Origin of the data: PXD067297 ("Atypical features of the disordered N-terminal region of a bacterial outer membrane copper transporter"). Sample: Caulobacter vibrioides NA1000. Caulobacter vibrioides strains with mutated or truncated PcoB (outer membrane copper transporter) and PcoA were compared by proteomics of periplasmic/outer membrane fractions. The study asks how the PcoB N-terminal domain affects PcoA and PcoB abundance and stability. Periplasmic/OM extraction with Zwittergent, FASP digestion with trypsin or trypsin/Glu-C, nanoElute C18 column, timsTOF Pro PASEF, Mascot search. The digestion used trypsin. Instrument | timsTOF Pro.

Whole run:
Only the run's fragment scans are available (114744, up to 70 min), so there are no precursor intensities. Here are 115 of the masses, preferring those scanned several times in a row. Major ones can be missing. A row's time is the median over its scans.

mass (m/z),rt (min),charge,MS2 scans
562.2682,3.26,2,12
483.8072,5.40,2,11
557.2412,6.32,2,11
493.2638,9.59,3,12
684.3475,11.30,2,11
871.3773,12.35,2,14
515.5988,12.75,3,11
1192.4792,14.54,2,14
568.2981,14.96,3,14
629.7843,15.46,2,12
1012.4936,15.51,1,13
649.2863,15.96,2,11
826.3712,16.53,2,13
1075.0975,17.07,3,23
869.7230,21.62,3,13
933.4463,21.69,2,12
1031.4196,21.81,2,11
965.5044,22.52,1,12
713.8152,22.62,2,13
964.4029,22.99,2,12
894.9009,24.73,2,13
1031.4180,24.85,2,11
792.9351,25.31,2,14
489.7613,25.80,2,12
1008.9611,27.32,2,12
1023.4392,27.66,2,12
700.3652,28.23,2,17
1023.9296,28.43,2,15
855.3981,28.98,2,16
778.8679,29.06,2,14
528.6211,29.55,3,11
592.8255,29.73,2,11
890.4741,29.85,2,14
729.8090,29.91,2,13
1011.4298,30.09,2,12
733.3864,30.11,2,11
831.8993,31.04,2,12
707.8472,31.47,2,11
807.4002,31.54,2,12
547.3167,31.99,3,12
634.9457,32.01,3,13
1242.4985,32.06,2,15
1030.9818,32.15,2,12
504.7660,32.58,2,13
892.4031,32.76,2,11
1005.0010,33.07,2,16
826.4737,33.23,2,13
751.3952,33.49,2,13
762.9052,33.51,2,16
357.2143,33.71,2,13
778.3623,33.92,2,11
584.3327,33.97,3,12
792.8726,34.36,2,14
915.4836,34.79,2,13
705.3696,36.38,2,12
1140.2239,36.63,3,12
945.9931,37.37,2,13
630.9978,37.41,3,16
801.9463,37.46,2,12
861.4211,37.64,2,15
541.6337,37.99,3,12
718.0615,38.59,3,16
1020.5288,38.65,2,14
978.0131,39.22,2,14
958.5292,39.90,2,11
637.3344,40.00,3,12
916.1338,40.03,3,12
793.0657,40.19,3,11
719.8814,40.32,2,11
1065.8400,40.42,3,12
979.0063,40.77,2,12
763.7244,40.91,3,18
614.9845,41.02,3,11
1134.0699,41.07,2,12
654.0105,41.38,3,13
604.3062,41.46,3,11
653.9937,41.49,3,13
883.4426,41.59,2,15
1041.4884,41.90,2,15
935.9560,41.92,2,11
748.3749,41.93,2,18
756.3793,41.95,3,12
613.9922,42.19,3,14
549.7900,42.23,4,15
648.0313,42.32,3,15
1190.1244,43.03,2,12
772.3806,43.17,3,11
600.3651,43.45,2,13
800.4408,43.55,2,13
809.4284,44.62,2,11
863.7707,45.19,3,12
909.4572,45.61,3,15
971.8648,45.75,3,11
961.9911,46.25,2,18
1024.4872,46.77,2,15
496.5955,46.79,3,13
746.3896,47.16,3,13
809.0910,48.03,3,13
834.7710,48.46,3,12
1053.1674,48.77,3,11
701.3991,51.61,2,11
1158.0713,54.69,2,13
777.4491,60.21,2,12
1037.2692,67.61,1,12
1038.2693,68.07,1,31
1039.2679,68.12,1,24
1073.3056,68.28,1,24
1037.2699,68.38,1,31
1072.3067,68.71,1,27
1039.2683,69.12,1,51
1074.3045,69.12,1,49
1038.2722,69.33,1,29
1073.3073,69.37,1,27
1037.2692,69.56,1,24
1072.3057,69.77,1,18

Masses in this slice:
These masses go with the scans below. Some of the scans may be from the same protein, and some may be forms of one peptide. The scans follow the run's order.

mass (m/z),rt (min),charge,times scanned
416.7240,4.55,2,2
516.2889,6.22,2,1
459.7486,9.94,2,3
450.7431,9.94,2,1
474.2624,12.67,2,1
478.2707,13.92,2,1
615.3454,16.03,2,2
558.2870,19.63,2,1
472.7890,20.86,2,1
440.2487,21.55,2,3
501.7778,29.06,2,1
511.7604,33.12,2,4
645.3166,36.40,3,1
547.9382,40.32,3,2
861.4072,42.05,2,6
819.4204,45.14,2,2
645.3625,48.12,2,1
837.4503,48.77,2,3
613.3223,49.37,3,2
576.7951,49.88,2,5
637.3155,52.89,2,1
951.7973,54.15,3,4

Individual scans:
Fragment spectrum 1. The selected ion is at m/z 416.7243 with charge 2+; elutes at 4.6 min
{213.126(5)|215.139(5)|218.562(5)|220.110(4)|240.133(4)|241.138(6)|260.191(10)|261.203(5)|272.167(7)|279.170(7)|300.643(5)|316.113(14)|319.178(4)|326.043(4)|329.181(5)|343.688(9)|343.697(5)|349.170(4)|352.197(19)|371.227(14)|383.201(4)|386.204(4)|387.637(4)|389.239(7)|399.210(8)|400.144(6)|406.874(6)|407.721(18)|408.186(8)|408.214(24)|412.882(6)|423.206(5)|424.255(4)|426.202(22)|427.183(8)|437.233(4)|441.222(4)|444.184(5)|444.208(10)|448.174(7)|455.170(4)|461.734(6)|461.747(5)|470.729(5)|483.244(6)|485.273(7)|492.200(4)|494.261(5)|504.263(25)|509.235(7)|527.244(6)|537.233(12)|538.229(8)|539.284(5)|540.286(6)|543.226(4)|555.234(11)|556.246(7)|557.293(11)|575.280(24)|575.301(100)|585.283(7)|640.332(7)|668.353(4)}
Interpretation: EKADELK [95%]
Assigned peaks:
m/z 240.133: b2-H2O
m/z 316.113: int. ADE
m/z 329.181: b3
m/z 343.688: y6-NH3 2+
m/z 371.227: y3-H2O
m/z 389.239: y3
m/z 407.721: p-H2O 2+
m/z 426.202: b4-H2O
m/z 427.183: b4-NH3
m/z 444.208: b4
m/z 504.263: y4
m/z 555.234: b5-H2O
m/z 557.293: y5-H2O
m/z 575.301: y5

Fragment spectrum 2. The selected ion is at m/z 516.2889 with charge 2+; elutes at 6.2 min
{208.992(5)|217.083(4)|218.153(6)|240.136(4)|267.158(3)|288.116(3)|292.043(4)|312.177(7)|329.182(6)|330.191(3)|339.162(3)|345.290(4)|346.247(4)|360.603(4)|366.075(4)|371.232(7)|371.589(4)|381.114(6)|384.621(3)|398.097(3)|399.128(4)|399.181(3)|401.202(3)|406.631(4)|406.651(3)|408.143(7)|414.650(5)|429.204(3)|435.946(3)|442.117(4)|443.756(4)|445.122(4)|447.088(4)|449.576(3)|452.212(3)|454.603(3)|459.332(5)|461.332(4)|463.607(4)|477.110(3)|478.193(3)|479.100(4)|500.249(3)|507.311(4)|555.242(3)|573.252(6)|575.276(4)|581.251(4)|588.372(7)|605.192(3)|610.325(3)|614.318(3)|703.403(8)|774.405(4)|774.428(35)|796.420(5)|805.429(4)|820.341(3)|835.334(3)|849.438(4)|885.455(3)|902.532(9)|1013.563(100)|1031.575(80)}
Compared with scan 1, this peptide measures about 199.13 Da heavier. Recurring here: that scan's b3. Moved by the same mass: scan 1's y3 to 588.372 (y5 here), y4 to 703.403 (y6 here), y5 to 774.428 (y7 here).
Interpretation: EKADELKAK [99%]
Assigned peaks:
m/z 218.153: y2
m/z 240.136: b2-H2O
m/z 329.182: b3
m/z 346.247: y3
m/z 371.232: int. ELK
m/z 459.332: y4
m/z 555.242: b5-H2O
m/z 573.252: b5
m/z 588.372: y5
m/z 703.403: y6
m/z 774.428: y7
m/z 796.420: b7-H2O
m/z 885.455: b8
m/z 902.532: y8
m/z 1031.575: p

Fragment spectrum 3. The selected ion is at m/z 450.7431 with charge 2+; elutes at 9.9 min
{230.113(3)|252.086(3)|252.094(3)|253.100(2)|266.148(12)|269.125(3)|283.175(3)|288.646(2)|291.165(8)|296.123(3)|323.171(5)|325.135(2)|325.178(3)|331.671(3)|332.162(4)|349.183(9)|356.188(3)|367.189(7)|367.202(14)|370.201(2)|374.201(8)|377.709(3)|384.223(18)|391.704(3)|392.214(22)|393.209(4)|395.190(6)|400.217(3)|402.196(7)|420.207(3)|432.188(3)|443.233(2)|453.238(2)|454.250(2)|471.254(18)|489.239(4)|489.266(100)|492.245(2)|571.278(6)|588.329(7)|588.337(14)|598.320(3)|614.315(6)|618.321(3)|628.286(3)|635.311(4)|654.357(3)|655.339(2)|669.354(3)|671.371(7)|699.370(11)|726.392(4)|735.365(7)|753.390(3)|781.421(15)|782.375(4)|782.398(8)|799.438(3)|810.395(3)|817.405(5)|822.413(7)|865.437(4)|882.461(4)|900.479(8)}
Interpretation: TQT[Dehydrated]VPTSGK [90%]
Assigned peaks:
m/z 230.113: b2
m/z 291.165: y3
m/z 296.123: b3-NH3
m/z 374.201: y4-H2O
m/z 391.704: y8-NH3 2+
m/z 392.214: y4
m/z 395.190: b4-NH3
m/z 400.217: y8 2+
m/z 471.254: y5-H2O
m/z 489.266: y5
m/z 492.245: b5-NH3
m/z 588.337: y6
m/z 654.357: y7-NH3
m/z 671.371: y7
m/z 781.421: y8-H2O
m/z 782.398: y8-NH3
m/z 799.438: y8
m/z 900.479: p

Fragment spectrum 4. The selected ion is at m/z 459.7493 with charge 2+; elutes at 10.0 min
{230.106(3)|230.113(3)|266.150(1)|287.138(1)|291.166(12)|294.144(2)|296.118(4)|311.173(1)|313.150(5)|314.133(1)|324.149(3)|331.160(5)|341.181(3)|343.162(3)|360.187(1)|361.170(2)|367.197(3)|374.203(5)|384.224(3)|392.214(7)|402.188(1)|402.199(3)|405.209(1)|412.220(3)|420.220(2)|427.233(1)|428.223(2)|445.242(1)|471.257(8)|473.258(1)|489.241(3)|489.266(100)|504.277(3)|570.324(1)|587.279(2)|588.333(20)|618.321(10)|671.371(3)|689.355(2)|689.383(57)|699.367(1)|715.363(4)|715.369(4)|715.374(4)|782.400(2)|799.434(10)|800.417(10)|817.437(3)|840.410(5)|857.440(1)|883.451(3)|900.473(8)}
Compared with scan 3, the neutral mass is about 18.01 Da heavier. Shared peaks include scan 3's b2, y3, y4, y5 and y6. Moved by the same mass: scan 3's y7 to 689.383, y8 to 817.437.
Interpretation: TQTVPTSGK [99%]
Assigned peaks:
m/z 230.113: b2
m/z 291.166: y3
m/z 313.150: b3-H2O
m/z 314.133: b3-NH3
m/z 331.160: b3
m/z 343.162: int. PTSG
m/z 374.203: y4-H2O
m/z 392.214: y4
m/z 412.220: b4-H2O
m/z 471.257: y5-H2O
m/z 489.266: y5
m/z 570.324: y6-H2O
m/z 588.333: y6
m/z 671.371: y7-H2O
m/z 689.383: y7
m/z 715.363: b7
m/z 799.434: y8-H2O
m/z 800.417: y8-NH3
m/z 817.437: y8
Looks chimeric with: SDPNVTER (2+), giving y3 405.209, y4 504.277, y5 618.321, y6 715.374

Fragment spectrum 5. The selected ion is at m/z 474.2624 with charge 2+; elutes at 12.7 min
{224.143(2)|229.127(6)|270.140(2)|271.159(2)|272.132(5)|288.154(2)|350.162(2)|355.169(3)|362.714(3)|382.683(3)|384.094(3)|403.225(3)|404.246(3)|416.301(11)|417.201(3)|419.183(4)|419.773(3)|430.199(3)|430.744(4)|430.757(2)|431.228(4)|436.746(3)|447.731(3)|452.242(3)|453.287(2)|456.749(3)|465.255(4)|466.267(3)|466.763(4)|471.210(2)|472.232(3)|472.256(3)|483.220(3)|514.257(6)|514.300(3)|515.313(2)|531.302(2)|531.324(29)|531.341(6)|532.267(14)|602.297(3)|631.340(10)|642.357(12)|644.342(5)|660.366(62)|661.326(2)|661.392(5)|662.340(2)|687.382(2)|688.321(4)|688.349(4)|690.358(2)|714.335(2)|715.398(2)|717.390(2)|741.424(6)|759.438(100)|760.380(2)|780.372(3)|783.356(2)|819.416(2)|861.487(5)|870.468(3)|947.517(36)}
Interpretation: STVEDRLK [99%]
Assigned peaks:
m/z 270.140: b3-H2O
m/z 288.154: b3
m/z 416.301: y3
m/z 417.201: b4
m/z 430.744: y7 2+
m/z 465.255: p-H2O 2+
m/z 514.257: int. EDRL
m/z 514.300: y4-NH3
m/z 531.324: y4
m/z 642.357: y5-H2O
m/z 660.366: y5
m/z 688.321: b6
m/z 741.424: y6-H2O
m/z 759.438: y6
m/z 947.517: p

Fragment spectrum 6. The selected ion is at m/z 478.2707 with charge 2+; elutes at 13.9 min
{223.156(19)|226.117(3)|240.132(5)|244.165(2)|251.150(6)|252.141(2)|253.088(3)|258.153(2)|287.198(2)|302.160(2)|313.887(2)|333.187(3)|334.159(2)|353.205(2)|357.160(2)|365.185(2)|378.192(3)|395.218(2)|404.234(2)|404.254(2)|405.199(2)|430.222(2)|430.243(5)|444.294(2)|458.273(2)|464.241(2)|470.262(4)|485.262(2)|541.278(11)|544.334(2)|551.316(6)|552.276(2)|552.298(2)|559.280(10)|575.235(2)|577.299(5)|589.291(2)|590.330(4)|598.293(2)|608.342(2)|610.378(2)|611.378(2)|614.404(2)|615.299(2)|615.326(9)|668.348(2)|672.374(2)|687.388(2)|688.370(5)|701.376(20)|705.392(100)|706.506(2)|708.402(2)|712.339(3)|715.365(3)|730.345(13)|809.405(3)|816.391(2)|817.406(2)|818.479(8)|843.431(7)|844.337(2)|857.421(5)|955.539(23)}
Interpretation: HLPGFKEK [99%]
Assigned peaks:
m/z 223.156: a2
m/z 251.150: b2
m/z 353.205: y6 2+
m/z 404.254: y3
m/z 430.243: int. PGFK
m/z 551.316: y4
m/z 552.298: b5
m/z 590.330: y5-H2O
m/z 608.342: y5
m/z 687.388: y6-H2O
m/z 688.370: y6-NH3
m/z 705.392: y6
m/z 818.479: y7
m/z 955.539: p
Looks chimeric with: ILDQSQPR (2+), giving b4 470.262, y5 615.326, y6 730.345, y7 843.431

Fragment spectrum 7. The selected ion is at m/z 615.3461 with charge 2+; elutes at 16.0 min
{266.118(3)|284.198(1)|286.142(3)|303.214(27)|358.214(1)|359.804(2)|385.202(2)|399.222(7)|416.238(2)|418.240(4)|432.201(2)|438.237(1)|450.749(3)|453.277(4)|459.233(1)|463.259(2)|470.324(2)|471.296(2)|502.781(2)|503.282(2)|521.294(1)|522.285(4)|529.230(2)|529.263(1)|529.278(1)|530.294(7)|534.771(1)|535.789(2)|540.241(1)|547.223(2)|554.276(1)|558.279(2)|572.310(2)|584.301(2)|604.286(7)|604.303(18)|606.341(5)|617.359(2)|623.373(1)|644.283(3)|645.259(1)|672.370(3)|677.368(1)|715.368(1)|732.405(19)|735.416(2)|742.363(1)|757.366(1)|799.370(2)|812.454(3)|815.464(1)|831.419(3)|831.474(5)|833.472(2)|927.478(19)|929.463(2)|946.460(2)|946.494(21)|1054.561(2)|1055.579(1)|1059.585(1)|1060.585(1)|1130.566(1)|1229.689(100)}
Interpretation: GIIDVKGEDKR [99%]
Assigned peaks:
m/z 284.198: b3
m/z 303.214: y2
m/z 399.222: b4
m/z 416.238: y7 2+
m/z 418.240: y3
m/z 521.294: y9-H2O 2+
m/z 529.278: y4-H2O
m/z 530.294: y9 2+
m/z 604.303: y5
m/z 606.341: p-H2O 2+
m/z 715.368: y6-NH3
m/z 732.405: y6
m/z 812.454: b8
m/z 831.474: y7
m/z 927.478: b9
m/z 929.463: y8-NH3
m/z 946.494: y8
m/z 1055.579: b10
m/z 1059.585: y9
m/z 1060.585: y9 iso1
m/z 1229.689: p

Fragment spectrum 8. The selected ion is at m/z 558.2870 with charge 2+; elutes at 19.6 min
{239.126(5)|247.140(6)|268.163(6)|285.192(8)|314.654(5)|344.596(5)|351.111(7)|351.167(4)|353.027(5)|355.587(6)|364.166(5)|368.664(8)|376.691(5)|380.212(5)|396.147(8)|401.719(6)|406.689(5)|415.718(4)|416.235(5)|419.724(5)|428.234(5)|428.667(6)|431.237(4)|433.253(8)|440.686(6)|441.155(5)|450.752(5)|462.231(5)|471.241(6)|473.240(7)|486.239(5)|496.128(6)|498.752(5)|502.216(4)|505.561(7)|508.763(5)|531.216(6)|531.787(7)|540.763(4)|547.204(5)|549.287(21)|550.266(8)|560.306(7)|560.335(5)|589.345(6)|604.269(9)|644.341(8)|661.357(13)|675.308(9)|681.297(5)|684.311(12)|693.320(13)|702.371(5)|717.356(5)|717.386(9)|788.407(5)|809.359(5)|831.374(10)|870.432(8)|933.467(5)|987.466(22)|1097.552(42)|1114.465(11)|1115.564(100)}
Interpretation: KGVFPDMGHK [90%]
Assigned peaks:
m/z 268.163: b3-NH3
m/z 285.192: b3
m/z 549.287: p-H2O 2+
m/z 644.341: b6
m/z 684.311: y6
m/z 831.374: y7
m/z 987.466: y9
m/z 1115.564: p

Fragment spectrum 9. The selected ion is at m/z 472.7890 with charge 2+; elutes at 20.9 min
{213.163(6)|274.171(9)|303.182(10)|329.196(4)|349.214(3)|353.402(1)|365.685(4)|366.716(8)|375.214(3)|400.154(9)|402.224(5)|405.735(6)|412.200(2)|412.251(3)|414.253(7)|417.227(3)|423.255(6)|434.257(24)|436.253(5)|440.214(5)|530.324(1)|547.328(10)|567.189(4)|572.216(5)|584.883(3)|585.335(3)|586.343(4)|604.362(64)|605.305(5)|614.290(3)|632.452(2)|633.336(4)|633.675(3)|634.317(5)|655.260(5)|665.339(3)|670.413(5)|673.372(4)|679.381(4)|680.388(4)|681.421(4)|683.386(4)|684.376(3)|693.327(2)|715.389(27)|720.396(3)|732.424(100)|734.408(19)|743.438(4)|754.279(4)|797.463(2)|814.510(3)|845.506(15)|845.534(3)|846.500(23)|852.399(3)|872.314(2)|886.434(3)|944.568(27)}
Interpretation: VLQGLMKR [99%]
Assigned peaks:
m/z 213.163: b2
m/z 274.171: y4 2+
m/z 366.716: y6 2+
m/z 417.227: y3-NH3
m/z 423.255: y7 2+
m/z 434.257: y3
m/z 547.328: y4
m/z 604.362: y5
m/z 715.389: y6-NH3
m/z 732.424: y6
m/z 845.506: y7

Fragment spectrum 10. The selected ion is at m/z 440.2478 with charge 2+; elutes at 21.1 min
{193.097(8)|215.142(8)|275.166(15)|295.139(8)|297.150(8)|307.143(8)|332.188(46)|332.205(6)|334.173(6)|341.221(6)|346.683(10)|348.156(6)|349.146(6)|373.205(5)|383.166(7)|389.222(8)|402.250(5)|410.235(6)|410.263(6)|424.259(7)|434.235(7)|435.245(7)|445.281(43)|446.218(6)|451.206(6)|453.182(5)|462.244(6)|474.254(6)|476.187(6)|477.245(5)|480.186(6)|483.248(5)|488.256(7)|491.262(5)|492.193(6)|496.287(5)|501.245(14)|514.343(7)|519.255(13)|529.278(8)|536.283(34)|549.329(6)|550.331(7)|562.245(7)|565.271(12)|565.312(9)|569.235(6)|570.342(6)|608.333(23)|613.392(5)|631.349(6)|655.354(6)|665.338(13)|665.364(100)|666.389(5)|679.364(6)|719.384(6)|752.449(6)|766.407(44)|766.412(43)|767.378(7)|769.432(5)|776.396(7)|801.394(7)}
Interpretation: LTGYLGAGK [99%]
Assigned peaks:
m/z 215.142: b2
m/z 275.166: y3
m/z 332.188: y4
m/z 334.173: int. GYL
m/z 445.281: y5
m/z 608.333: y6
m/z 665.364: y7
m/z 766.407: y8

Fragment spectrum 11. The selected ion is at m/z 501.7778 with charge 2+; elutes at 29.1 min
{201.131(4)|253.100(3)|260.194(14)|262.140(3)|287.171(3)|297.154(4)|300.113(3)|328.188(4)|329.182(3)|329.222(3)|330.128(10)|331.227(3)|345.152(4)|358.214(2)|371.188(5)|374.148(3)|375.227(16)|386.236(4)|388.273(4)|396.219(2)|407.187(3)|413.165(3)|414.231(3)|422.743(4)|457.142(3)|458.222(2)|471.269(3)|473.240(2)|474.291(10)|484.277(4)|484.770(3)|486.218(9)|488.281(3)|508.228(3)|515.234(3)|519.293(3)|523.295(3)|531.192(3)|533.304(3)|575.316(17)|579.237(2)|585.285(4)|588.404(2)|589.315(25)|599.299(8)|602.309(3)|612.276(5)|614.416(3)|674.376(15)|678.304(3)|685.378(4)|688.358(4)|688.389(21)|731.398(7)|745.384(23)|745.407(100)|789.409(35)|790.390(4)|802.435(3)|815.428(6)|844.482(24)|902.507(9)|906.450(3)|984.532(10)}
Interpretation: GTVGVDVDLK [99%]
Assigned peaks:
m/z 260.194: y2
m/z 297.154: b4-H2O
m/z 328.188: int. VDL
m/z 330.128: int. DVD
m/z 371.188: int. VGVD
m/z 375.227: y3
m/z 386.236: a5
m/z 396.219: b5-H2O
m/z 414.231: b5
m/z 422.743: y8 2+
m/z 474.291: y4
m/z 589.315: y5
m/z 688.389: y6
m/z 745.407: y7
m/z 844.482: y8

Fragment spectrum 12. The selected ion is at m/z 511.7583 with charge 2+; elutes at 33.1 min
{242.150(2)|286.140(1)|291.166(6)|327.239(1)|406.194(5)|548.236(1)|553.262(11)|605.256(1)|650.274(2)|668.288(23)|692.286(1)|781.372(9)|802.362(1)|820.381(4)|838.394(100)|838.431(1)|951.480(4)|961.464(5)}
Interpretation: AIGLDFDGSK [99%]
Assigned peaks:
m/z 242.150: b3
m/z 286.140: int. GLD
m/z 291.166: y3
m/z 406.194: y4
m/z 553.262: y5
m/z 650.274: y6-H2O
m/z 668.288: y6
m/z 781.372: y7
m/z 820.381: y8-H2O
m/z 838.394: y8
m/z 951.480: y9

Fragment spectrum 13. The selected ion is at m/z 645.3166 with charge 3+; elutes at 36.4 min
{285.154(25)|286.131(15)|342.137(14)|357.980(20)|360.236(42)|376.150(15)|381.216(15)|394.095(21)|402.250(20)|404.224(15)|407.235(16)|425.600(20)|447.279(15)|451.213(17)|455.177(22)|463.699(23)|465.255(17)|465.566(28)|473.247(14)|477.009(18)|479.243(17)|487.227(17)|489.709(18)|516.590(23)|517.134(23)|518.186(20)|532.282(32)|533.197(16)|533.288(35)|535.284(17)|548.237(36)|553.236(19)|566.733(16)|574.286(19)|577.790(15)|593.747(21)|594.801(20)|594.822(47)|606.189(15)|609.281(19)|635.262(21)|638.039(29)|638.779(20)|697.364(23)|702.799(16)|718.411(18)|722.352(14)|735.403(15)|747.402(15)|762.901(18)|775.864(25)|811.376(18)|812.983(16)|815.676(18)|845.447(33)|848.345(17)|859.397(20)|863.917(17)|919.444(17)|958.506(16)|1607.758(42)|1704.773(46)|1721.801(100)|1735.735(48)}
Interpretation: VINGC[Carbamidomethyl]SDLMVEALGDKGR [90%]
Assigned peaks:
m/z 285.154: int. ING
m/z 360.236: y3
m/z 532.282: y5
m/z 594.822: y11 2+
m/z 775.864: y14 2+
m/z 845.447: y8
m/z 859.397: b8
m/z 1607.758: y15
m/z 1704.773: y16-NH3
m/z 1721.801: y16

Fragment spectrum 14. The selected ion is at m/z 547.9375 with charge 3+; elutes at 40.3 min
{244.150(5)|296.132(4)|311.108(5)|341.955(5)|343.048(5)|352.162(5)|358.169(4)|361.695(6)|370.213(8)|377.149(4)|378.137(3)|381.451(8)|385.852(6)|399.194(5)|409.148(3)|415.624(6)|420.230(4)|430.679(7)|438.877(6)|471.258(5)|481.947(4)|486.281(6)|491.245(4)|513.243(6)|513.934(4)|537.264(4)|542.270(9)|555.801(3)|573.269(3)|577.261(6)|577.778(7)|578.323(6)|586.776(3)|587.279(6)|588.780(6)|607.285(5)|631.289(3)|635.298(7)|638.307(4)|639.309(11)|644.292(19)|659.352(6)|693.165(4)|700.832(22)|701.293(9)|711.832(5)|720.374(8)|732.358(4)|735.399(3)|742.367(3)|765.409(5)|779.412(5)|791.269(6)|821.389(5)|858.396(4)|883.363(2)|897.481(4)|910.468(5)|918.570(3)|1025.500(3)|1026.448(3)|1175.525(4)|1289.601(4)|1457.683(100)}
Compared with scan 12, this peptide measures about 619.29 Da heavier. Shifted by that mass: that scan's y3 to 910.468 (y9 here), y4 to 1025.500 (y10 here), y8 to 1457.683 (y14 here).
Interpretation: AIGLDFDGSKFGMGAR [99%]
Assigned peaks:
m/z 491.245: y5
m/z 513.243: y10 2+
m/z 542.270: p-NH3 3+
m/z 577.778: y11-H2O 2+
m/z 586.776: y11 2+
m/z 635.298: y12-H2O 2+
m/z 638.307: y6
m/z 644.292: y12 2+
m/z 700.832: y13 2+
m/z 732.358: b7
m/z 858.396: b9-H2O
m/z 910.468: y9
m/z 1025.500: y10
m/z 1457.683: y14

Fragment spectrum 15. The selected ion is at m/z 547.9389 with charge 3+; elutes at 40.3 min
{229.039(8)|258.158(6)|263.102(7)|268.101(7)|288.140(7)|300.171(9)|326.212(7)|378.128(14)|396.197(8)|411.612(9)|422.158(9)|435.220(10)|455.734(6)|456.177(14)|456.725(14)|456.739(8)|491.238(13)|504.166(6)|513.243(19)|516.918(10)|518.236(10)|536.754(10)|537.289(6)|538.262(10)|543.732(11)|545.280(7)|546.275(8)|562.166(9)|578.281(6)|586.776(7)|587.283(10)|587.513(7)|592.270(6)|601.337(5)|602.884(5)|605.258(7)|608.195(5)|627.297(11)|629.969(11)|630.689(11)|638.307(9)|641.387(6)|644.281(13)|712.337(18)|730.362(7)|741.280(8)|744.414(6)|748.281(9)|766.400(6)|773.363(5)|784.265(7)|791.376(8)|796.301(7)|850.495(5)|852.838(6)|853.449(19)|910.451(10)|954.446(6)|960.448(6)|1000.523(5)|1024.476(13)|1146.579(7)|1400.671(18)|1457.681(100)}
Same precursor as scan 14 and at about the same time. The peaks in common include that scan's y5, y6, y9, y10 2+, y11 2+, y12 2+ and y14.
Interpretation: AIGLDFDGSKFGMGAR [99%]
Assigned peaks:
m/z 378.128: int. DFD
m/z 455.734: y9 2+
m/z 491.238: y5
m/z 513.243: y10 2+
m/z 586.776: y11 2+
m/z 587.283: y11 2+ iso1
m/z 638.307: y6
m/z 644.281: y12 2+
m/z 766.400: y7
m/z 910.451: y9
m/z 1400.671: y13
m/z 1457.681: y14

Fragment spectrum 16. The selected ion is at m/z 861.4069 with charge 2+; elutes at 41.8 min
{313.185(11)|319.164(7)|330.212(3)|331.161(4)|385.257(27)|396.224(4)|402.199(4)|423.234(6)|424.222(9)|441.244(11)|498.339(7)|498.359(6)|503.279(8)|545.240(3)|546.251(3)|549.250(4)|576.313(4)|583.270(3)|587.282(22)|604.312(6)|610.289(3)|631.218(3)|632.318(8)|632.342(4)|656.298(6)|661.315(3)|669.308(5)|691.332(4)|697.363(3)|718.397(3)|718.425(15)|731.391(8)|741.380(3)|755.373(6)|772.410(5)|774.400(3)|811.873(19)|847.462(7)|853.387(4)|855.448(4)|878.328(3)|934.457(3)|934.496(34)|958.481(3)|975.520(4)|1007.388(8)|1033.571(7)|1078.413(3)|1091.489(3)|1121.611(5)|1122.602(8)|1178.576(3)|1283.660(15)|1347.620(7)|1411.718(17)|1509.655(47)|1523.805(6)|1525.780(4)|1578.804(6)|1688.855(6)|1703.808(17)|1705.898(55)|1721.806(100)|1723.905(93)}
Interpretation: VIN[Deamidated]GC[Carbamidomethyl]SDLMVEALGDK [98%]
Assigned peaks:
m/z 319.164: y3
m/z 503.279: y5
m/z 545.240: b5
m/z 632.318: y6
m/z 669.308: y12 2+
m/z 731.391: y7
m/z 811.873: y15 2+
m/z 958.481: y9-NH3
m/z 975.520: y9
m/z 1509.655: y14
m/z 1721.806: p

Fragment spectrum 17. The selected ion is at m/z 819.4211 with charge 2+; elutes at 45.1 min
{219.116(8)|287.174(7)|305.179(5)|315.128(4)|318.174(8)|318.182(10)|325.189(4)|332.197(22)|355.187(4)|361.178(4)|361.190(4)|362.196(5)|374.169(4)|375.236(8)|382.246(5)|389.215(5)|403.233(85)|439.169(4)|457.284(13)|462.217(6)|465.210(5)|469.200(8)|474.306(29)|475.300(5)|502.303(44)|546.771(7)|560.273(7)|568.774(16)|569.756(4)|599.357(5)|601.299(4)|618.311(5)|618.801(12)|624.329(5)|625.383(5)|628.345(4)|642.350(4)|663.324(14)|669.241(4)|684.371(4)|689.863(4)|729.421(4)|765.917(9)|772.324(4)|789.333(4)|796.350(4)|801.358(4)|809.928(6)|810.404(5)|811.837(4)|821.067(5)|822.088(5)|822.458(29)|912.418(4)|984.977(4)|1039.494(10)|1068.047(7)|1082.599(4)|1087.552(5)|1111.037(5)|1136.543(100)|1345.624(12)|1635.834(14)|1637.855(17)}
Interpretation: ALFAVPGAFTPTC[Carbamidomethyl]SAK [90%]
Assigned peaks:
m/z 287.174: y3-H2O
m/z 305.179: y3
m/z 318.182: int. FAV
m/z 325.189: int. AVPG
m/z 332.197: b3
m/z 403.233: b4
m/z 465.210: y4
m/z 474.306: a5
m/z 502.303: b5
m/z 568.774: y11 2+
m/z 599.357: b6
m/z 618.311: y12 2+
m/z 663.324: y6
m/z 810.404: p-H2O 2+
m/z 1039.494: y10
m/z 1136.543: y11

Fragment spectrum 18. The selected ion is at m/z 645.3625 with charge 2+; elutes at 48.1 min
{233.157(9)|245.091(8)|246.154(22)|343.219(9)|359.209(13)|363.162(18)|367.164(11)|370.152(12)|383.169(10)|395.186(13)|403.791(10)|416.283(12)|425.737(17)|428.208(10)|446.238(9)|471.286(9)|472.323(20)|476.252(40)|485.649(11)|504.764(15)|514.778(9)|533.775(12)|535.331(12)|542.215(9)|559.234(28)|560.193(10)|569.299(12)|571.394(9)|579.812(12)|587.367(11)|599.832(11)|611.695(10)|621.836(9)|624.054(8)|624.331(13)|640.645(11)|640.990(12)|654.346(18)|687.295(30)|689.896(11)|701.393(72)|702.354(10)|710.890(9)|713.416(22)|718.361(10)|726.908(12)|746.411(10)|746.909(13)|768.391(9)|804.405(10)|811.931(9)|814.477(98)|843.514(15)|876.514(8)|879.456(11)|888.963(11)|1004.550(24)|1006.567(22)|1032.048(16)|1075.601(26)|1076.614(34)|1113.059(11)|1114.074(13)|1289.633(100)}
Interpretation: ITAW[Trp->Kynurenin]LNDLLAR [90%]
Assigned peaks:
m/z 246.154: y2
m/z 472.323: y4
m/z 476.252: b4
m/z 579.812: y10-H2O 2+
m/z 701.393: y6
m/z 814.477: y7
m/z 1004.550: y8

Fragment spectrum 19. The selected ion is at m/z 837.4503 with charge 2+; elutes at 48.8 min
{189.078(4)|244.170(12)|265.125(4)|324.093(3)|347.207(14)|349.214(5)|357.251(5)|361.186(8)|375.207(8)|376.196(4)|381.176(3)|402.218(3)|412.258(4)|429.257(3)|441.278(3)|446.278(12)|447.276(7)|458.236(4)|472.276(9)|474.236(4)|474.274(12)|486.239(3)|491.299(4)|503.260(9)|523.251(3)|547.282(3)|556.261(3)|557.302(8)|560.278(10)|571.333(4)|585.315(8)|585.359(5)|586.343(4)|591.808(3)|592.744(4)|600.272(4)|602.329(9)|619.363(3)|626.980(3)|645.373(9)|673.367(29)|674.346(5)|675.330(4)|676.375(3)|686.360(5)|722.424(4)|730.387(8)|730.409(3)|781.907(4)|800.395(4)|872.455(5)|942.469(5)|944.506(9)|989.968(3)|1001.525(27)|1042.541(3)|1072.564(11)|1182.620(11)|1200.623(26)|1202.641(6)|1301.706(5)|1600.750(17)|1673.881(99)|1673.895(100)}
Interpretation: LGGFVQAGPDFIDIPK [99%]
Assigned peaks:
m/z 244.170: y2
m/z 347.207: a4
m/z 357.251: y3
m/z 361.186: int. GGFV
m/z 375.207: b4
m/z 446.278: a5
m/z 472.276: y4
m/z 474.274: b5
m/z 585.359: y5
m/z 591.808: y11-H2O 2+
m/z 602.329: b6
m/z 645.373: a7
m/z 673.367: b7
m/z 730.387: b8
m/z 942.469: b10
m/z 944.506: y8
m/z 1001.525: y9
m/z 1072.564: y10
m/z 1182.620: y11-H2O
m/z 1200.623: y11
m/z 1673.895: p

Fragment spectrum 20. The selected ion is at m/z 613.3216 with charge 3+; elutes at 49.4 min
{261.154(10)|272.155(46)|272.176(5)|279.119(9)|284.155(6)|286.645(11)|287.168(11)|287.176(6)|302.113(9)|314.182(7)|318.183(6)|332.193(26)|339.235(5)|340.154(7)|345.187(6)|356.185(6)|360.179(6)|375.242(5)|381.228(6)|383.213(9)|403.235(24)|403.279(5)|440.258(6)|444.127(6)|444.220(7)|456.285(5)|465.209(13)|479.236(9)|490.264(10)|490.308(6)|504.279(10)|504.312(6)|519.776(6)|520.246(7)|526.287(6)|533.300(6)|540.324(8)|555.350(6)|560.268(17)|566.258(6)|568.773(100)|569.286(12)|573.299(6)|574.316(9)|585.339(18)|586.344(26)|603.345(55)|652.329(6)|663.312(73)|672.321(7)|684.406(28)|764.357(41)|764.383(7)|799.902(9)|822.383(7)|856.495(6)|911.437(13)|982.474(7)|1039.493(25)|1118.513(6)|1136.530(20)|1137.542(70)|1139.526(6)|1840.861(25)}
Against scan 17, the neutral mass is about 200.12 Da heavier. Shared peaks include scan 17's y4, y6, y10, y11 and y11 2+. Shifted by that mass: that scan's b4 to 603.345 (b6 here).
Interpretation: TVALFAVPGAFTPTC[Carbamidomethyl]SAK [99%]
Assigned peaks:
m/z 272.155: b3
m/z 287.168: y3-H2O
m/z 318.183: int. FAV
m/z 332.193: int. ALF
m/z 403.235: int. ALFA
m/z 465.209: y4
m/z 520.246: y10 2+
m/z 560.268: y11-NH3 2+
m/z 566.258: y5
m/z 568.773: y11 2+
m/z 585.339: b6-H2O
m/z 603.345: b6
m/z 663.312: y6
m/z 684.406: b7-H2O
m/z 764.357: y7
m/z 856.495: b9
m/z 911.437: y8
m/z 982.474: y9
m/z 1039.493: y10
m/z 1118.513: y11-H2O
m/z 1136.530: y11

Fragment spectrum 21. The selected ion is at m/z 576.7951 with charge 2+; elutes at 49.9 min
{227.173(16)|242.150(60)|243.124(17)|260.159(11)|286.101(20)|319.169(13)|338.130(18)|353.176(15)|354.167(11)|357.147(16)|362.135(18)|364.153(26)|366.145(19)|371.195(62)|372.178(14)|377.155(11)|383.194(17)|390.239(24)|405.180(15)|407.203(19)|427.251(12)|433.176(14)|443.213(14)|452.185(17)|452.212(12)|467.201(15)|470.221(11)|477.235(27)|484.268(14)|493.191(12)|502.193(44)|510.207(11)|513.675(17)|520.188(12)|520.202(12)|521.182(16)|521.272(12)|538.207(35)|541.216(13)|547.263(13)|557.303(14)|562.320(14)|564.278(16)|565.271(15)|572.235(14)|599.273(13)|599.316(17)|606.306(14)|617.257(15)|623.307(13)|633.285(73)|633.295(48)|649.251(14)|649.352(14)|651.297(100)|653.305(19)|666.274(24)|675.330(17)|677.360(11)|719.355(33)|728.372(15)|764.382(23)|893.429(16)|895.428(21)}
Interpretation: SSAEYLLEQL [65%]
Assigned peaks:
m/z 242.150: y2-H2O
m/z 260.159: y2
m/z 371.195: y3-H2O
m/z 372.178: y3-NH3
m/z 390.239: int. YLL
m/z 477.235: int. AEYL
m/z 484.268: y4-H2O
m/z 520.202: b5-H2O
m/z 538.207: b5
m/z 633.285: b6-H2O
m/z 651.297: b6
m/z 764.382: b7
m/z 893.429: b8

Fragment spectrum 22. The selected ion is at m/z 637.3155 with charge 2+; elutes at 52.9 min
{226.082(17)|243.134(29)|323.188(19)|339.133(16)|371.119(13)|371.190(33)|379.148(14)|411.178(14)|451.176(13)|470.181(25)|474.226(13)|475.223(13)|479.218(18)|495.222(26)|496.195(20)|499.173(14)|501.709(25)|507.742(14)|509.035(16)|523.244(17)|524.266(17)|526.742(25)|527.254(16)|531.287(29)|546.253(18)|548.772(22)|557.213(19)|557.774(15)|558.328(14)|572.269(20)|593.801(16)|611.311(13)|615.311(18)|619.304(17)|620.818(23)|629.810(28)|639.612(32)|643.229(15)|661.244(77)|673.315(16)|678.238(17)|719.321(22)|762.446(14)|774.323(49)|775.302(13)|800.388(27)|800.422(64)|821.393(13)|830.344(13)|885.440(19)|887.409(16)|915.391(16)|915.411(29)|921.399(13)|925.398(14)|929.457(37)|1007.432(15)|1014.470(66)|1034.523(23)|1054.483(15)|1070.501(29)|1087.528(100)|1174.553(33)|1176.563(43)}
Interpretation: unknown

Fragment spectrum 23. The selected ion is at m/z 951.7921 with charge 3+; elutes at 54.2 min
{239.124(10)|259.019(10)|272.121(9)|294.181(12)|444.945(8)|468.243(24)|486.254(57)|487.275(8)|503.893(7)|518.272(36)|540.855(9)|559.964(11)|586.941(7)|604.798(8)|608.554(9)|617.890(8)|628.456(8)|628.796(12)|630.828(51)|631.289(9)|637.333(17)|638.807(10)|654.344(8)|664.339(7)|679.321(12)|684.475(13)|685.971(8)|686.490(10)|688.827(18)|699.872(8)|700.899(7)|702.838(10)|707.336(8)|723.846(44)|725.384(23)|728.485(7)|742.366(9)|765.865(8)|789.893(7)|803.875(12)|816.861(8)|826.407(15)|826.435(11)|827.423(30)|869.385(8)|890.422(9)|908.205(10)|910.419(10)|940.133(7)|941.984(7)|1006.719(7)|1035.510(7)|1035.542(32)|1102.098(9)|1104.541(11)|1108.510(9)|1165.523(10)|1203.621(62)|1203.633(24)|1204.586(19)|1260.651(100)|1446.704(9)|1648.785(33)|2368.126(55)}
Interpretation: VGDTLPAATFMTSTAEGPAPISTDDIFK [90%]
Assigned peaks:
m/z 272.121: b3
m/z 294.181: y2
m/z 468.243: b5-H2O
m/z 486.254: b5
m/z 518.272: y9 2+
m/z 630.828: y12 2+
m/z 654.344: b7
m/z 725.384: b8
m/z 826.435: b9
m/z 1035.542: y9
m/z 1104.541: b11
m/z 1203.621: y11
m/z 1260.651: y12
m/z 1446.704: b15-H2O
m/z 1648.785: y16
m/z 2368.126: y23

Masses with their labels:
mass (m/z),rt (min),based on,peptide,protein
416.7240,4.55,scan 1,EKADELK,Glutathione-dependent peroxiredoxin (A0A0H3CD91)
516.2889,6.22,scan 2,EKADELKAK,Glutathione-dependent peroxiredoxin (A0A0H3CD91)
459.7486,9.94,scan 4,TQTVPTSGK,Low-affinity zinc transport protein (A0A0H3C3B1)
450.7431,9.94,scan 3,TQT[Dehydrated]VPTSGK,Low-affinity zinc transport protein (A0A0H3C3B1)
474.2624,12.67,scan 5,STVEDRLK,Endoribonuclease L-PSP (A0A0H3CA66)
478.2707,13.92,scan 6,HLPGFKEK,Glutathione-dependent peroxiredoxin (A0A0H3CD91)
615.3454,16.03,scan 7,GIIDVKGEDKR,Low-affinity zinc transport protein (A0A0H3C3B1)
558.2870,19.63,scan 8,KGVFPDMGHK,Phosphinothricin N-acetyltransferase (A0A0H3C6W1)
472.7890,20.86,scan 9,VLQGLMKR,Low-affinity zinc transport protein (A0A0H3C3B1)
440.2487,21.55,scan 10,LTGYLGAGK,Low-affinity zinc transport protein (A0A0H3C3B1)
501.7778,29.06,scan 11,GTVGVDVDLK,Endoribonuclease L-PSP (A0A0H3CA66)
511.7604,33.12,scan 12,AIGLDFDGSK,Glutathione-dependent peroxiredoxin (A0A0H3CD91)
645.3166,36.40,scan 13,VINGC[Carbamidomethyl]SDLMVEALGDKGR,Endoribonuclease L-PSP (A0A0H3CA66)
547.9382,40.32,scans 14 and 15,AIGLDFDGSKFGMGAR,Glutathione-dependent peroxiredoxin (A0A0H3CD91)
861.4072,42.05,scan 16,VIN[Deamidated]GC[Carbamidomethyl]SDLMVEALGDK,Endoribonuclease L-PSP (A0A0H3CA66)
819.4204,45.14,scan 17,ALFAVPGAFTPTC[Carbamidomethyl]SAK,Glutathione-dependent peroxiredoxin (A0A0H3CD91)
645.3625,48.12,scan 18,ITAW[Trp->Kynurenin]LNDLLAR,Low-affinity zinc transport protein (A0A0H3C3B1)
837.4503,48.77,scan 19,LGGFVQAGPDFIDIPK,Endoribonuclease L-PSP (A0A0H3CA66)
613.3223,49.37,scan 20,TVALFAVPGAFTPTC[Carbamidomethyl]SAK,Glutathione-dependent peroxiredoxin (A0A0H3CD91)
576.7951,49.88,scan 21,SSAEYLLEQL (uncertain),"Glutathione-dependent peroxiredoxin (A0A0H3CD91), if the peptide is right"
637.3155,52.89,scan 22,unknown,-
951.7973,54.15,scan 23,VGDTLPAATFMTSTAEGPAPISTDDIFK,Glutathione-dependent peroxiredoxin (A0A0H3CD91)

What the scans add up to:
- Scans 1, 2, 6, 12, 14, 15, 17, 20 and 23: 8 peptides of Glutathione-dependent peroxiredoxin (CCNA_03505, A0A0H3CD91). These scans cover residues 5-32, 35-67 and 109-124 of its 160 residues. Scan 21 may belong here too.
- Scans 3, 4, 7, 9, 10 and 18: 5 peptides of Low-affinity zinc transport protein (CCNA_00323, A0A0H3C3B1). These scans cover residues 2-10, 16-24, 83-90, 286-296 and 306-316 of its 365 residues.
- Scans 5, 11, 13, 16 and 19: 5 peptides of Endoribonuclease L-PSP (CCNA_02241, A0A0H3CA66). These scans cover residues 4-11, 53-62 and 96-129 of its 155 residues.